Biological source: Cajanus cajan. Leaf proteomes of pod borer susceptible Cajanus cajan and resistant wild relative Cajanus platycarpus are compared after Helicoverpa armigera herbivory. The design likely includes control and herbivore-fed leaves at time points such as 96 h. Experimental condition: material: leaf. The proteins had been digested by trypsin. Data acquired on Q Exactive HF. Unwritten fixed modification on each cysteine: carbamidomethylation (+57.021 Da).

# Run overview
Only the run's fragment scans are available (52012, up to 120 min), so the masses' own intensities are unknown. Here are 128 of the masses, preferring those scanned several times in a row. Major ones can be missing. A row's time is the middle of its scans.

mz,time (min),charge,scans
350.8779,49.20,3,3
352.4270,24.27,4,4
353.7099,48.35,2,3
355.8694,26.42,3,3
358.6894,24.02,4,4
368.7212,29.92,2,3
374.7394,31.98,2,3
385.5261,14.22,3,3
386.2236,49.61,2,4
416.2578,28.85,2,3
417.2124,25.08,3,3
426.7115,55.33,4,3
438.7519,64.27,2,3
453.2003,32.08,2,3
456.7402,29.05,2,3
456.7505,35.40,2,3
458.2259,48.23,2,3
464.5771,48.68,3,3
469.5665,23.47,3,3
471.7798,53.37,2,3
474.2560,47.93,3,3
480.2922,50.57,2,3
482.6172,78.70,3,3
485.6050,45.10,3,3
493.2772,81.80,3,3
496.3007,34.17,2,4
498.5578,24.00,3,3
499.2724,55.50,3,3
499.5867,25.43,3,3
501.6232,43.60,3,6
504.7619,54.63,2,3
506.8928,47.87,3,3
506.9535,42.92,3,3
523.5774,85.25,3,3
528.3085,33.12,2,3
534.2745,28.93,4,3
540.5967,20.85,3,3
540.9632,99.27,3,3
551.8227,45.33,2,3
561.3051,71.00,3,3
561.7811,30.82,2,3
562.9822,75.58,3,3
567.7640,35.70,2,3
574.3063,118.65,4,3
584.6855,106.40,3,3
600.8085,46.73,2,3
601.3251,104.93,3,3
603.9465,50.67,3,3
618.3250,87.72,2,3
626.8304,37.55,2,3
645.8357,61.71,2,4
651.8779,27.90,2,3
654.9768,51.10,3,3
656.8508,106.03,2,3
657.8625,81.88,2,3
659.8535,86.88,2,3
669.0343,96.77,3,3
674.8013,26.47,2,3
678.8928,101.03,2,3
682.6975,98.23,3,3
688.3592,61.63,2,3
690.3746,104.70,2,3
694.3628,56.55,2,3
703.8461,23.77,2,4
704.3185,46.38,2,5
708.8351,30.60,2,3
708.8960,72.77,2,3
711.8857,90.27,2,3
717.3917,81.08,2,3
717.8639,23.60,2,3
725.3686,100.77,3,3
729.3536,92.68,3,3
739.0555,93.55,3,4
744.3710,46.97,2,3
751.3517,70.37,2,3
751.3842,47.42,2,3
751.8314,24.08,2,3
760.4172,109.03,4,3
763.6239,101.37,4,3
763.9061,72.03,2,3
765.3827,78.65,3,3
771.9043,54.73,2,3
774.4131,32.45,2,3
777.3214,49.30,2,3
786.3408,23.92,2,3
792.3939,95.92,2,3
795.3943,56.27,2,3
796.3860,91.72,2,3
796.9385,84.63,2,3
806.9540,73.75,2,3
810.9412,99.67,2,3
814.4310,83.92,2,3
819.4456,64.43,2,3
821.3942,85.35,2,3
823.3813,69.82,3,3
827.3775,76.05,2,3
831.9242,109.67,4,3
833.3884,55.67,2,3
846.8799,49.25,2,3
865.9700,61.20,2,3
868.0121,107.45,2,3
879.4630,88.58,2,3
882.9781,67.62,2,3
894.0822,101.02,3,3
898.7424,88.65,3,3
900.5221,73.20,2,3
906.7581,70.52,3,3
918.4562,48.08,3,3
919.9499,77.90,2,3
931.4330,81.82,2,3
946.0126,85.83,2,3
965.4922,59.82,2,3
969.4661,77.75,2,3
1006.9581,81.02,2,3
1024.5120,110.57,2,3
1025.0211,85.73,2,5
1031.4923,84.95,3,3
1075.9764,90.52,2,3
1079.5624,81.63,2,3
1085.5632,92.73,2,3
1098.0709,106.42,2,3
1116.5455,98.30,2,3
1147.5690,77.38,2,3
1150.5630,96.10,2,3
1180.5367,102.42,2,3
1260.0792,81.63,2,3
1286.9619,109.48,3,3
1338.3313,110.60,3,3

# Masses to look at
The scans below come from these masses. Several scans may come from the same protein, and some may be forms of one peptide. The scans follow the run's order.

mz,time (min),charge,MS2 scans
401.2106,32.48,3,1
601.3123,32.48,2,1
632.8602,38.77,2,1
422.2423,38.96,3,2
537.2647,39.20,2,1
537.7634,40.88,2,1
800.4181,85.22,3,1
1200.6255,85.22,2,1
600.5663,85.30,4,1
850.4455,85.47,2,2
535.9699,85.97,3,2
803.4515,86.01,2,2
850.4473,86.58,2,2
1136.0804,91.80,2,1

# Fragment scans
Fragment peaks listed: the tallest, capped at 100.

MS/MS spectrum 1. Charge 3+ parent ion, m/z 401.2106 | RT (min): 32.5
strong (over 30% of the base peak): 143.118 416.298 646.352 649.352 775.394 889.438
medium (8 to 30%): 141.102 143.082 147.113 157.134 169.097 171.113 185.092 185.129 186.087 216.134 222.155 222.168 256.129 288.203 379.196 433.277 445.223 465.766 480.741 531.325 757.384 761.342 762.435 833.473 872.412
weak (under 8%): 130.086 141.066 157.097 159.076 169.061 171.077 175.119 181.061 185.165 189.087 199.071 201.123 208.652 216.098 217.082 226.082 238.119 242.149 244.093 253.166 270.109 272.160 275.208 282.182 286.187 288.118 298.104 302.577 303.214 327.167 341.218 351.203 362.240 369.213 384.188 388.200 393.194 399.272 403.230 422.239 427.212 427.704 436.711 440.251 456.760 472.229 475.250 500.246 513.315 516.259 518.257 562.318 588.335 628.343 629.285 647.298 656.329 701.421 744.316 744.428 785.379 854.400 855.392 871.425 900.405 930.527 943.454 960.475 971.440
First choice: GLAANEDDLRK, 0.99
Ion assignments: 147.113 y1 +K, 303.214 y2 +R, 416.298 y3 +L, 208.652 y3^2, 531.325 y4 +D, 646.352 y5 +D, 775.394 y6 +E, 388.200 y6^2, 889.438 y7 +N, 445.223 y7^2, 960.475 y8 +A, 480.741 y8^2, 516.259 y9^2 +A, 171.113 b2 +GL, 242.149 b3 +A, 130.086 y1-17, 286.187 y2-17, 399.272 y3-17, 513.315 y4-18, 628.343 y5-18, 757.384 y6-18, 379.196 y6-18^2, 871.425 y7-18, 872.412 y7-17, 436.711 y7-17^2, 943.454 y8-17, 472.229 y8-17^2, 143.118 a2, 143.082 AA internal, 186.087 AN internal, 216.098 NE-28 internal, 226.082 NE-18 internal, 244.093 NE internal, 500.246 DDLR internal
Likely interfering peptide: IASPAISEASKK (3+), giving 185.129 b2, 272.160 b3, 275.208 y2, 362.240 y3, 369.213 b4, 433.277 y4, 440.251 b5, 562.318 y5, 649.352 y6, 762.435 y7, 833.473 y8, 930.527 y9

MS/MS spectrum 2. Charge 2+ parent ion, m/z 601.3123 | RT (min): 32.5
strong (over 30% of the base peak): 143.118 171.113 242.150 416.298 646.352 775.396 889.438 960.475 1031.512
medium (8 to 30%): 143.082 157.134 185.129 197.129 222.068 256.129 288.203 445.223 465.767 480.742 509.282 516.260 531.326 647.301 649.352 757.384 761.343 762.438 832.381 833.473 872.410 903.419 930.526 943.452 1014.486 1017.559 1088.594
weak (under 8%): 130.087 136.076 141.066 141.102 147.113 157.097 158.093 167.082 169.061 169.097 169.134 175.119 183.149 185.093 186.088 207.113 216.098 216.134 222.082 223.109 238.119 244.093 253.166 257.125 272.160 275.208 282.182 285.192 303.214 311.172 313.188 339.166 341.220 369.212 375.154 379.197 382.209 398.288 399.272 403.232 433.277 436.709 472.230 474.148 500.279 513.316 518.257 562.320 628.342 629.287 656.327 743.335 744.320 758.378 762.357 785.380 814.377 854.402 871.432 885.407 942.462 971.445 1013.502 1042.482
The same neutral mass as scan 1, in a different charge state and at about the same time. The peaks in common include that scan's y4, y5, y6, y7, y7^2, y8, y8^2 and y9^2.
First choice: GLAANEDDLRK, 0.99
Ion assignments: 147.113 y1 +K, 303.214 y2 +R, 416.298 y3 +L, 531.326 y4 +D, 646.352 y5 +D, 775.396 y6 +E, 889.438 y7 +N, 445.223 y7^2, 960.475 y8 +A, 480.742 y8^2, 1031.512 y9 +A, 516.260 y9^2, 171.113 b2 +GL, 242.150 b3 +A, 313.188 b4 +A, 130.087 y1-17, 398.288 y3-18, 399.272 y3-17, 513.316 y4-18, 628.342 y5-18, 757.384 y6-18, 379.197 y6-18^2, 871.432 y7-18, 872.410 y7-17, 436.709 y7-17^2, 942.462 y8-18, 943.452 y8-17, 472.230 y8-17^2, 1013.502 y9-18, 1014.486 y9-17, 143.118 a2, 285.192 a4, 143.082 AA internal, 158.093 AN-28 internal, 186.088 AN internal, 216.098 NE-28 internal, 244.093 NE internal, 257.125 AAN internal, 474.148 NEDD internal
Likely interfering peptide: IASPAISEASKK (2+), giving 185.129 b2, 272.160 b3, 275.208 y2, 369.212 b4, 433.277 y4, 562.320 y5, 649.352 y6, 762.438 y7, 833.473 y8, 930.526 y9, 1017.559 y10, 1088.594 y11

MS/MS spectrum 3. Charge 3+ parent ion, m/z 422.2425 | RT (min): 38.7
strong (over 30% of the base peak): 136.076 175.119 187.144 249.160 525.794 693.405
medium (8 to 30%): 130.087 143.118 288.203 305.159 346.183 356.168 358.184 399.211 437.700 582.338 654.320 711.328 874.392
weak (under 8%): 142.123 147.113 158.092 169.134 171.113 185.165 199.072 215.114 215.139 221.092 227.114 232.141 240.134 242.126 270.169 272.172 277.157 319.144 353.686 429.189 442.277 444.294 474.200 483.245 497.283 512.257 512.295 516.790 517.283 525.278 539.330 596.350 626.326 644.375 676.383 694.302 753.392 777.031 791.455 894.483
First choice: TLGGSRPGPPIGR, 0.99
Ion assignments: 175.119 y1 +R, 232.141 y2 +G, 442.277 y4 +PI, 539.330 y5 +P, 270.169 y5^2, 596.350 y6 +G, 693.405 y7 +P, 497.283 y10^2 +GSR, 525.794 y11^2 +G, 582.338 y12^2 +L, 215.139 b2 +TL, 158.092 y1-17, 215.114 y2-17, 676.383 y7-17, 516.790 y11-18^2, 187.144 a2, 143.118 LG-28 internal, 171.113 LG internal, 358.184 GGSR internal

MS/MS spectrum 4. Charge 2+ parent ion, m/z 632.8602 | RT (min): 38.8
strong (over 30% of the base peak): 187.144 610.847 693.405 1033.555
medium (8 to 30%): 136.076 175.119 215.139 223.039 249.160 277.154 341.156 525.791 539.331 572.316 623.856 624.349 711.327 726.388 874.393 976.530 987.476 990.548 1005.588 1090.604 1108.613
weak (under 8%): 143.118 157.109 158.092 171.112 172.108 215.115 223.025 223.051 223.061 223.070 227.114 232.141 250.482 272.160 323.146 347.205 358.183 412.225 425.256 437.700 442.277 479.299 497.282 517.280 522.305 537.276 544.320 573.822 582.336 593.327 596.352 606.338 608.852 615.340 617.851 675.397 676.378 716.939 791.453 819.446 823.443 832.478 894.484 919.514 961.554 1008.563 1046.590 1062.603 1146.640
Same neutral mass as scan 3, at another charge and at about the same time. Shared peaks include that scan's y2, y4, y5, y6, y7, y10^2, y11^2 and y12^2.
First choice: TLGGSRPGPPIGR, 0.99
Ion assignments: 175.119 y1 +R, 232.141 y2 +G, 442.277 y4 +PI, 539.331 y5 +P, 596.352 y6 +G, 693.405 y7 +P, 347.205 y7^2, 425.256 y8^2 +R, 497.282 y10^2 +GS, 525.791 y11^2 +G, 582.336 y12^2 +L, 215.139 b2 +TL, 272.160 b3 +G, 572.316 b6 +GSR, 726.388 b8 +PG, 823.443 b9 +P, 412.225 b9^2, 1090.604 b12 +PIG, 157.109 y1-18, 158.092 y1-17, 215.115 y2-17, 522.305 y5-17, 676.378 y7-17, 832.478 y8-17, 919.514 y9-17, 976.530 y10-17, 1033.555 y11-17, 517.280 y11-17^2, 1146.640 y12-17, 573.822 y12-17^2, 187.144 a2, 544.320 a6, 1062.603 a12, 623.856 prec-18^2, 624.349 prec-17^2, 143.118 LG-28 internal, 171.112 LG internal, 358.183 GGSR internal

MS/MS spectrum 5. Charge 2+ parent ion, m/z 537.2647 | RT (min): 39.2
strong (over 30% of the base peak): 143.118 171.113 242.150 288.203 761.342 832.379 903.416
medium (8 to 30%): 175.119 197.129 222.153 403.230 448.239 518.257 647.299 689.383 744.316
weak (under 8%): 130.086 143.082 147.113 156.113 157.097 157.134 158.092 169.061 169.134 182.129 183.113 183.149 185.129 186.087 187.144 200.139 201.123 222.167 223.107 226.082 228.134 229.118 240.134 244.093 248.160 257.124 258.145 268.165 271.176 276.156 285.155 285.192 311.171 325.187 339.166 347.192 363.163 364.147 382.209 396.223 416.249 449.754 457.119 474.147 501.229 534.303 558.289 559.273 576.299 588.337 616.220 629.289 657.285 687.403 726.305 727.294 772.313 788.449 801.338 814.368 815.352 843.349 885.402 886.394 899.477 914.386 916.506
Against scan 1, the neutral mass is about 128.10 Da lighter. Recurring here: scan 1's b2 and b3. Shifted by that mass: that scan's y2 to 175.119 (y1 here), y3 to 288.203 (y2 here), y4 to 403.230 (y3 here), y5 to 518.257 (y4 here), y6 to 647.299 (y5 here).
First choice: GLAANEDDLR, 0.99
Ion assignments: 175.119 y1 +R, 288.203 y2 +L, 403.230 y3 +D, 518.257 y4 +D, 647.299 y5 +E, 761.342 y6 +N, 832.379 y7 +A, 903.416 y8 +A, 171.113 b2 +GL, 242.150 b3 +A, 158.092 y1-17, 271.176 y2-17, 501.229 y4-17, 629.289 y5-18, 744.316 y6-17, 814.368 y7-18, 815.352 y7-17, 885.402 y8-18, 886.394 y8-17, 143.118 a2, 143.082 AA internal, 157.134 LA-28 internal, 185.129 LA internal, 186.087 AN internal, 201.123 DL-28 internal, 226.082 NE-18 internal, 229.118 DL internal, 244.093 NE internal, 257.124 AAN internal, 474.147 NEDD internal
Likely interfering peptide: GVQVIQTAEK (2+), giving 147.113 y1, 157.097 b2, 276.156 y2, 285.155 b3, 347.192 y3, 448.239 y4, 576.299 y5, 689.383 y6, 788.449 y7, 916.506 y8

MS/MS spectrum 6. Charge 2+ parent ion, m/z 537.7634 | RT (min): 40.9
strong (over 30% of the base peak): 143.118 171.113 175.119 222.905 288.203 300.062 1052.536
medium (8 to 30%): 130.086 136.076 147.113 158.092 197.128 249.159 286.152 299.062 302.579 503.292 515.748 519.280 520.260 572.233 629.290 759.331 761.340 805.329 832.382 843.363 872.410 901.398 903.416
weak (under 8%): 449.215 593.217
First choice: GLAANEDDLR selected as M+1, 0.90
Ion assignments: 175.119 y1 +R, 288.203 y2 +L, 761.340 y6, 832.382 y7 +A, 903.416 y8 +A, 171.113 b2 +GL, 158.092 y1-17, 629.290 y5-18, 143.118 a2

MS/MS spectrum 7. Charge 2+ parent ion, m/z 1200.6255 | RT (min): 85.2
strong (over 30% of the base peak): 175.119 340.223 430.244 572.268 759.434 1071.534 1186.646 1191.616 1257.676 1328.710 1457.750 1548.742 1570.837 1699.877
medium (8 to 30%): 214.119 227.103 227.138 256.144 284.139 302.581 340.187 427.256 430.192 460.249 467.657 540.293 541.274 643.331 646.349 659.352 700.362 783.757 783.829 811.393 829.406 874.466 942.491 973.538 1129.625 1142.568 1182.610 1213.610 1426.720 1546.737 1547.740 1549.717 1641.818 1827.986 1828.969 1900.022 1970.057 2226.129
First choice: KADDAAKELEAAGGVVDLSVGLDR selected as M+1, 0.99
Ion assignments: 175.119 y1 +R, 460.249 y4 +GLD, 646.349 y6 +SV, 759.434 y7 +L, 874.466 y8 +D, 973.538 y9 +V, 1129.625 y11 +GV, 1186.646 y12 +G, 1257.676 y13 +A, 1328.710 y14 +A, 1457.750 y15 +E, 1570.837 y16 +L, 1699.877 y17 +E, 1827.986 y18 +K, 1970.057 y20 +AA, 430.192 b4, 572.268 b6 +AA, 700.362 b7 +K, 829.406 b8 +E, 942.491 b9 +L, 1071.534 b10 +E, 1142.568 b11 +A, 1213.610 b12 +A, 1426.720 b15 +GGV, 811.393 b8-18, 1191.616 prec-17^2, 214.119 GGV internal, 427.256 VVDL internal

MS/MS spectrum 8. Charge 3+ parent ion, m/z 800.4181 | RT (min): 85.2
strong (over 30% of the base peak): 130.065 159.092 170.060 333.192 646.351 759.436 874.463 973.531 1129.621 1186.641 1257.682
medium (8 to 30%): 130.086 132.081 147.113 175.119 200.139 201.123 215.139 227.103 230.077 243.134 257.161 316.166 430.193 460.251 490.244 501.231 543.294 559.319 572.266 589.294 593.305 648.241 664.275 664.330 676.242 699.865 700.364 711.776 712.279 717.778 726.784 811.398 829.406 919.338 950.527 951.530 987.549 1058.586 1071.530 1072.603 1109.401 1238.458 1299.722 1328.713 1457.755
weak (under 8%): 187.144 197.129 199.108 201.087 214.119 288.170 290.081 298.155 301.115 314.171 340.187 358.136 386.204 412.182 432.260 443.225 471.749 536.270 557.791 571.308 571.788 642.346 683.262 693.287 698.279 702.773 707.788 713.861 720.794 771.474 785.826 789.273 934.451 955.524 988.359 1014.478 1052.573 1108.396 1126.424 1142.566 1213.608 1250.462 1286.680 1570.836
First choice: KADDAAKELEAAGGVVDLSVGLDR, 0.99
Ion assignments: 175.119 y1 +R, 460.251 y4 +GLD, 559.319 y5 +V, 646.351 y6 +S, 759.436 y7 +L, 874.463 y8 +D, 973.531 y9 +V, 1072.603 y10 +V, 1129.621 y11 +G, 1186.641 y12 +G, 1257.682 y13 +A, 1328.713 y14 +A, 1457.755 y15 +E, 1570.836 y16 +L, 200.139 b2 +KA, 430.193 b4 +DD, 501.231 b5 +A, 572.266 b6 +A, 700.364 b7 +K, 829.406 b8 +E, 471.749 b9^2 +L, 1071.530 b10 +E, 536.270 b10^2, 1142.566 b11 +A, 571.788 b11^2, 1213.608 b12 +A, 664.330 b14^2 +GG, 713.861 b15^2 +V, 386.204 y3-17, 443.225 y4-17, 955.524 y9-18, 412.182 b4-18, 811.398 b8-18, 201.087 EA internal, 201.123 LS internal, 214.119 GGV internal, 215.139 EL-28 internal, 243.134 EL internal, 314.171 LEA internal
Likely interfering peptide: NDAGLAASELALAVER (2+), giving 230.077 b2, 301.115 b3, 358.136 b4, 771.474 y7, 987.549 y9, 1058.586 y10, 1299.722 y13

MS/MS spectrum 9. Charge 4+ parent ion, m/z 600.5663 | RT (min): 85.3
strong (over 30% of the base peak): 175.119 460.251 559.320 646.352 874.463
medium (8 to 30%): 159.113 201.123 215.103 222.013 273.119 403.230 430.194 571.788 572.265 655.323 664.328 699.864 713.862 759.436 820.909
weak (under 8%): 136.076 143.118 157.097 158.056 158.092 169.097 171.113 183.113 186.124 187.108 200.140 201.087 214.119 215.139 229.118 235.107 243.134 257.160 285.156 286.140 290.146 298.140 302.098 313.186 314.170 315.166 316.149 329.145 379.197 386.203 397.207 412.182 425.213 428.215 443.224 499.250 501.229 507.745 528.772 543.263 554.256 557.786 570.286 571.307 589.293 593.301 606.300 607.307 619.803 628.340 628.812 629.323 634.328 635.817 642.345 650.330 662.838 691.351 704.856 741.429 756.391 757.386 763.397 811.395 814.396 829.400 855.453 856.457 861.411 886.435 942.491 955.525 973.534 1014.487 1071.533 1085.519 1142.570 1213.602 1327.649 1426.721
The same neutral mass as scan 8, in a different charge state and at about the same time. Shared peaks include that scan's b15^2, y1, y4, y5, y6, y7, y8 and y9.
First choice: KADDAAKELEAAGGVVDLSVGLDR, 0.99
Ion assignments: 175.119 y1 +R, 290.146 y2 +D, 403.230 y3 +L, 460.251 y4 +G, 559.320 y5 +V, 646.352 y6 +S, 759.436 y7 +L, 874.463 y8 +D, 973.534 y9 +V, 200.140 b2 +KA, 315.166 b3 +D, 430.194 b4 +D, 501.229 b5 +A, 572.265 b6 +A, 829.400 b8 +KE, 942.491 b9 +L, 1071.533 b10 +E, 1142.570 b11 +A, 571.788 b11^2, 1213.602 b12 +A, 607.307 b12^2, 635.817 b13^2 +G, 1327.649 b14 +G, 664.328 b14^2, 443.224 b14^3, 1426.721 b15 +V, 713.862 b15^2, 763.397 b16^2 +V, 820.909 b17^2 +D, 158.092 y1-17, 273.119 y2-17, 386.203 y3-17, 628.340 y6-18, 629.323 y6-17, 741.429 y7-18, 856.457 y8-18, 955.525 y9-18, 183.113 b2-17, 298.140 b3-17, 412.182 b4-18, 554.256 b6-18, 811.395 b8-18, 655.323 b14-18^2, 704.856 b15-18^2, 143.118 GL-28 internal, 157.097 GV internal, 159.113 SV-28 internal, 169.097 SV-18 internal, 171.113 GL internal, 187.108 SV internal, 201.087 EA internal, 201.123 LS internal, 214.119 GGV internal, 215.103 VD internal, 215.139 EL-28 internal, 229.118 DL internal, 243.134 EL internal, 285.156 AGGV internal, 286.140 GLD internal, 302.098 ADD internal, 313.186 GGVV internal, 314.170 LEA internal, 316.149 DLS internal, 329.145 EAAG internal

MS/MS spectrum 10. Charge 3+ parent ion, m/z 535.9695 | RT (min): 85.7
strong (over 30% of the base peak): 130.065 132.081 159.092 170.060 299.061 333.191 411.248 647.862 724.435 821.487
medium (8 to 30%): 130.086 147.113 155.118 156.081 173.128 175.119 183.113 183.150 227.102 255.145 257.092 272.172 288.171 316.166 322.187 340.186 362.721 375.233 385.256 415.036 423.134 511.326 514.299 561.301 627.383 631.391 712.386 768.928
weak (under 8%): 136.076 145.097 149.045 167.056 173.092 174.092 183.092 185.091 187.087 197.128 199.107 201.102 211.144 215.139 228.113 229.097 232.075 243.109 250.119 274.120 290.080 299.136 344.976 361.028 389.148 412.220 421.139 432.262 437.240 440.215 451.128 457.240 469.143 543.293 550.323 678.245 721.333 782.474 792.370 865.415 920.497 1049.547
First choice: TAGNLSQLPPLE(+14.02)VPR, 0.45; alternatively none of these, 0.55
Ion assignments: 175.119 y1 +R, 272.172 y2 +P, 514.299 y4 +E(+14.02)V, 627.383 y5 +L, 724.435 y6 +P, 362.721 y6^2, 821.487 y7 +P, 411.248 y7^2, 173.092 b2 +TA, 457.240 b5 +GNL, 255.145 y2-17, 440.215 b5-17, 145.097 a2, 243.109 AGN internal, 340.186 E(+14.02)VP internal, 550.323 PPLE(+14.02)V internal

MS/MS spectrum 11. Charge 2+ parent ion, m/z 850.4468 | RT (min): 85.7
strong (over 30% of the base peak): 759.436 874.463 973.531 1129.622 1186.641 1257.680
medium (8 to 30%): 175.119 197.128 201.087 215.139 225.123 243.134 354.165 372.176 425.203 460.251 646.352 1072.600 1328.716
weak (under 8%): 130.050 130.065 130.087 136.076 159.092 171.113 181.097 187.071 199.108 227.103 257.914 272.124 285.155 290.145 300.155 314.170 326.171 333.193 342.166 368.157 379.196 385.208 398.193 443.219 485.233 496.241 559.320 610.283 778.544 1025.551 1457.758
Against scan 8, the neutral mass is about 699.35 Da lighter. The peaks in common include that scan's y8, y9, y10, y11, y12, y13, y14 and y15. Moved by the same mass: scan 8's b10 to 372.176 (b3 here), b11 to 443.219 (b4 here).
First choice: ELEAAGGVVDLSVGLDR, 0.99
Ion assignments: 175.119 y1 +R, 290.145 y2 +D, 460.251 y4 +GL, 559.320 y5 +V, 646.352 y6 +S, 759.436 y7 +L, 874.463 y8 +D, 973.531 y9 +V, 1072.600 y10 +V, 1129.622 y11 +G, 1186.641 y12 +G, 1257.680 y13 +A, 1328.716 y14 +A, 1457.758 y15 +E, 243.134 b2 +EL, 372.176 b3 +E, 443.219 b4 +A, 225.123 b2-18, 354.165 b3-18, 425.203 b4-18, 496.241 b5-18, 610.283 b7-18, 215.139 a2, 171.113 GL internal, 201.087 EA internal, 272.124 EAA internal, 285.155 AGGV internal, 314.170 LEA internal, 385.208 LEAA internal

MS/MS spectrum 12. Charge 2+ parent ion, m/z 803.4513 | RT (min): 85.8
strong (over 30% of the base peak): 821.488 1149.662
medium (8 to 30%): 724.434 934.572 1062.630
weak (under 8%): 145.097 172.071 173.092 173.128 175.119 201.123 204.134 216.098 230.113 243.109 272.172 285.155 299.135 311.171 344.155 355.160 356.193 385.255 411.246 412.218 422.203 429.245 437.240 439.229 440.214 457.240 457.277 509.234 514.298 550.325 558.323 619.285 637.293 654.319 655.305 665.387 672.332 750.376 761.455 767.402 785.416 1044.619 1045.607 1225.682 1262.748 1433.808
First choice: TAGNLSQLPPLE(+14.02)VPR, 0.35; alternatively none of these, 0.65
Ion assignments: 175.119 y1 +R, 272.172 y2 +P, 514.298 y4 +E(+14.02)V, 724.434 y6 +PL, 821.488 y7 +P, 411.246 y7^2, 934.572 y8 +L, 1062.630 y9 +Q, 1149.662 y10 +S, 1262.748 y11 +L, 1433.808 y13 +GN, 173.092 b2 +TA, 230.113 b3 +G, 344.155 b4 +N, 457.240 b5 +L, 672.332 b7 +SQ, 785.416 b8 +L, 1044.619 y9-18, 1045.607 y9-17, 439.229 b5-18, 440.214 b5-17, 654.319 b7-18, 655.305 b7-17, 767.402 b8-18, 145.097 a2, 429.245 a5, 172.071 GN internal, 173.128 LS-28 internal, 201.123 LS internal, 216.098 SQ internal, 243.109 AGN internal, 285.155 GNL internal, 356.193 AGNL internal, 550.325 PPLE(+14.02)V internal

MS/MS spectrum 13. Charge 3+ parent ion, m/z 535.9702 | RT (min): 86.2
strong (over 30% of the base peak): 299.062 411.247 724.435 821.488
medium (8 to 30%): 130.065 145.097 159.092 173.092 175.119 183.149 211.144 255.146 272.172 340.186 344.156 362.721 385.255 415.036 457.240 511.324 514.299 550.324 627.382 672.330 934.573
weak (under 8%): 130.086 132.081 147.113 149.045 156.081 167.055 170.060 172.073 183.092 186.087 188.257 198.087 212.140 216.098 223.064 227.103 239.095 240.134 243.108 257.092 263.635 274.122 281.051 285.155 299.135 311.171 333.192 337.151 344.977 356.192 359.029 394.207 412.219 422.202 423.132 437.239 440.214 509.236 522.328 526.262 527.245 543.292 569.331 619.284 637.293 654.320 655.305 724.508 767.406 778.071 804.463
First choice: TAGNLSQLPPLE(+14.02)VPR, 0.30; alternatively none of these, 0.70
Ion assignments: 175.119 y1 +R, 272.172 y2 +P, 514.299 y4 +E(+14.02)V, 627.382 y5 +L, 724.435 y6 +P, 362.721 y6^2, 821.488 y7 +P, 411.247 y7^2, 934.573 y8 +L, 173.092 b2 +TA, 344.156 b4 +GN, 457.240 b5 +L, 672.330 b7 +SQ, 255.146 y2-17, 804.463 y7-17, 440.214 b5-17, 526.262 b6-18, 527.245 b6-17, 654.320 b7-18, 655.305 b7-17, 767.406 b8-18, 145.097 a2, 172.073 GN internal, 183.149 LP-28 internal, 198.087 SQ-18 internal, 211.144 LP internal, 216.098 SQ internal, 243.108 AGN internal, 285.155 GNL internal, 340.186 E(+14.02)VP internal, 356.192 AGNL internal, 550.324 PPLE(+14.02)V internal

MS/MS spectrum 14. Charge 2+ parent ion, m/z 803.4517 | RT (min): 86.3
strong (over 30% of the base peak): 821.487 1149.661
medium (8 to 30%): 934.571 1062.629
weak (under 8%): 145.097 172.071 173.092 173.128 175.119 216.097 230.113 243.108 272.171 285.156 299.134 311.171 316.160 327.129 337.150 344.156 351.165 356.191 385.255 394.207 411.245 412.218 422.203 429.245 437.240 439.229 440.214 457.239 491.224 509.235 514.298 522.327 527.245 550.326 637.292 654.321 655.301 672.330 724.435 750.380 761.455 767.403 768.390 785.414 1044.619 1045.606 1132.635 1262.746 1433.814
First choice: TAGNLSQLPPLE(+14.02)VPR, 0.35; alternatively none of these, 0.65
Ion assignments: 175.119 y1 +R, 272.171 y2 +P, 514.298 y4 +E(+14.02)V, 724.435 y6 +PL, 821.487 y7 +P, 411.245 y7^2, 934.571 y8 +L, 1062.629 y9 +Q, 1149.661 y10 +S, 1262.746 y11 +L, 1433.814 y13 +GN, 173.092 b2 +TA, 230.113 b3 +G, 344.156 b4 +N, 457.239 b5 +L, 672.330 b7 +SQ, 785.414 b8 +L, 1044.619 y9-18, 1045.606 y9-17, 1132.635 y10-17, 327.129 b4-17, 439.229 b5-18, 440.214 b5-17, 527.245 b6-17, 654.321 b7-18, 655.301 b7-17, 767.403 b8-18, 768.390 b8-17, 145.097 a2, 316.160 a4, 429.245 a5, 172.071 GN internal, 216.097 SQ internal, 243.108 AGN internal, 285.156 GNL internal, 356.191 AGNL internal, 550.326 PPLE(+14.02)V internal

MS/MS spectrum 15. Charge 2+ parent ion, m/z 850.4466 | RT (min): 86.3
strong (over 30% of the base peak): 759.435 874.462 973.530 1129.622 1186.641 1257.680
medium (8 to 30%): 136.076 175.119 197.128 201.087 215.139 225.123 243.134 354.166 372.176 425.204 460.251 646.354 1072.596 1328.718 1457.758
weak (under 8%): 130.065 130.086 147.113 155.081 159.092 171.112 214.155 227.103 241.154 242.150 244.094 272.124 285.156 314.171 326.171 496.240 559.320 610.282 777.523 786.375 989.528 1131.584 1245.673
Same precursor as scan 11. Recurring here: that scan's y8, y9, y10, y11, y12, y13, y14 and y15.
First choice: ELEAAGGVVDLSVGLDR, 0.99
Ion assignments: 175.119 y1 +R, 460.251 y4 +GLD, 559.320 y5 +V, 646.354 y6 +S, 759.435 y7 +L, 874.462 y8 +D, 973.530 y9 +V, 1072.596 y10 +V, 1129.622 y11 +G, 1186.641 y12 +G, 1257.680 y13 +A, 1328.718 y14 +A, 1457.758 y15 +E, 243.134 b2 +EL, 372.176 b3 +E, 225.123 b2-18, 354.166 b3-18, 425.204 b4-18, 496.240 b5-18, 610.282 b7-18, 215.139 a2, 171.112 GL internal, 201.087 EA internal, 272.124 EAA internal, 285.156 AGGV internal, 314.171 LEA internal

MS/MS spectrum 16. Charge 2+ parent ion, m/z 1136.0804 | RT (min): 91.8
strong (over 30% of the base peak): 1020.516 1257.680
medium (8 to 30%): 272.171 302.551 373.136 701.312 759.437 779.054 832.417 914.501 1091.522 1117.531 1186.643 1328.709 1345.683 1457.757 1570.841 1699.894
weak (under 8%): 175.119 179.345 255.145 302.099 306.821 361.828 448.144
Compared with scan 8, the neutral mass is about 128.09 Da lighter. Recurring here: that scan's y1, y7, y12, y13, y14, y15 and y16. Moved by the same mass: that scan's b4 to 302.099 (b3 here), b5 to 373.136 (b4 here), b8 to 701.312 (b7 here).
First choice: ADDAAKELEAAGGVVDLSVGLDR, 0.99
Ion assignments: 175.119 y1 +R, 759.437 y7, 1186.643 y12, 1257.680 y13 +A, 1328.709 y14 +A, 1457.757 y15 +E, 1570.841 y16 +L, 1699.894 y17 +E, 914.501 y18^2 +K, 302.099 b3 +ADD, 373.136 b4 +A, 701.312 b7 +AKE

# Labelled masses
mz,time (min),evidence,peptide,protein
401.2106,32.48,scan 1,GLAANEDDLRK,Plastid lipid-associated protein/fibrillin conserved domain-containing protein (A0A151U5T9)
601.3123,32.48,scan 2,GLAANEDDLRK,Plastid lipid-associated protein/fibrillin conserved domain-containing protein (A0A151U5T9)
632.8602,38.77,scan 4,TLGGSRPGPPIGR,Plastid lipid-associated protein/fibrillin conserved domain-containing protein (A0A151U5T9)
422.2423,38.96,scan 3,TLGGSRPGPPIGR,Plastid lipid-associated protein/fibrillin conserved domain-containing protein (A0A151U5T9)
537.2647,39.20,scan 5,GLAANEDDLR,Plastid lipid-associated protein/fibrillin conserved domain-containing protein (A0A151U5T9)
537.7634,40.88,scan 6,GLAANEDDLR selected as M+1,Plastid lipid-associated protein/fibrillin conserved domain-containing protein (A0A151U5T9)
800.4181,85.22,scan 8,KADDAAKELEAAGGVVDLSVGLDR,Plastid lipid-associated protein/fibrillin conserved domain-containing protein (A0A151U5T9)
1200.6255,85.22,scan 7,KADDAAKELEAAGGVVDLSVGLDR selected as M+1,Plastid lipid-associated protein/fibrillin conserved domain-containing protein (A0A151U5T9)
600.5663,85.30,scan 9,KADDAAKELEAAGGVVDLSVGLDR,Plastid lipid-associated protein/fibrillin conserved domain-containing protein (A0A151U5T9)
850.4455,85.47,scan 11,ELEAAGGVVDLSVGLDR,Plastid lipid-associated protein/fibrillin conserved domain-containing protein (A0A151U5T9)
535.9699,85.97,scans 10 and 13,TAGNLSQLPPLE(+14.02)VPR (only a guess),"Plastid lipid-associated protein/fibrillin conserved domain-containing protein (A0A151U5T9), if the peptide is right"
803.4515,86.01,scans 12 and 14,TAGNLSQLPPLE(+14.02)VPR (only a guess),"Plastid lipid-associated protein/fibrillin conserved domain-containing protein (A0A151U5T9), if the peptide is right"
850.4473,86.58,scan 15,ELEAAGGVVDLSVGLDR,Plastid lipid-associated protein/fibrillin conserved domain-containing protein (A0A151U5T9)
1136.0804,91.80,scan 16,ADDAAKELEAAGGVVDLSVGLDR,Plastid lipid-associated protein/fibrillin conserved domain-containing protein (A0A151U5T9)

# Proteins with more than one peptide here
- Scans 1, 2, 3, 4, 5, 6, 7, 8, 9, 11, 15 and 16: 6 peptides of Plastid lipid-associated protein/fibrillin conserved domain-containing protein (KK1_007370, A0A151U5T9). These scans cover residues 82-115 and 132-144 of its 266 residues. Scans 10, 12, 13 and 14 may belong here too.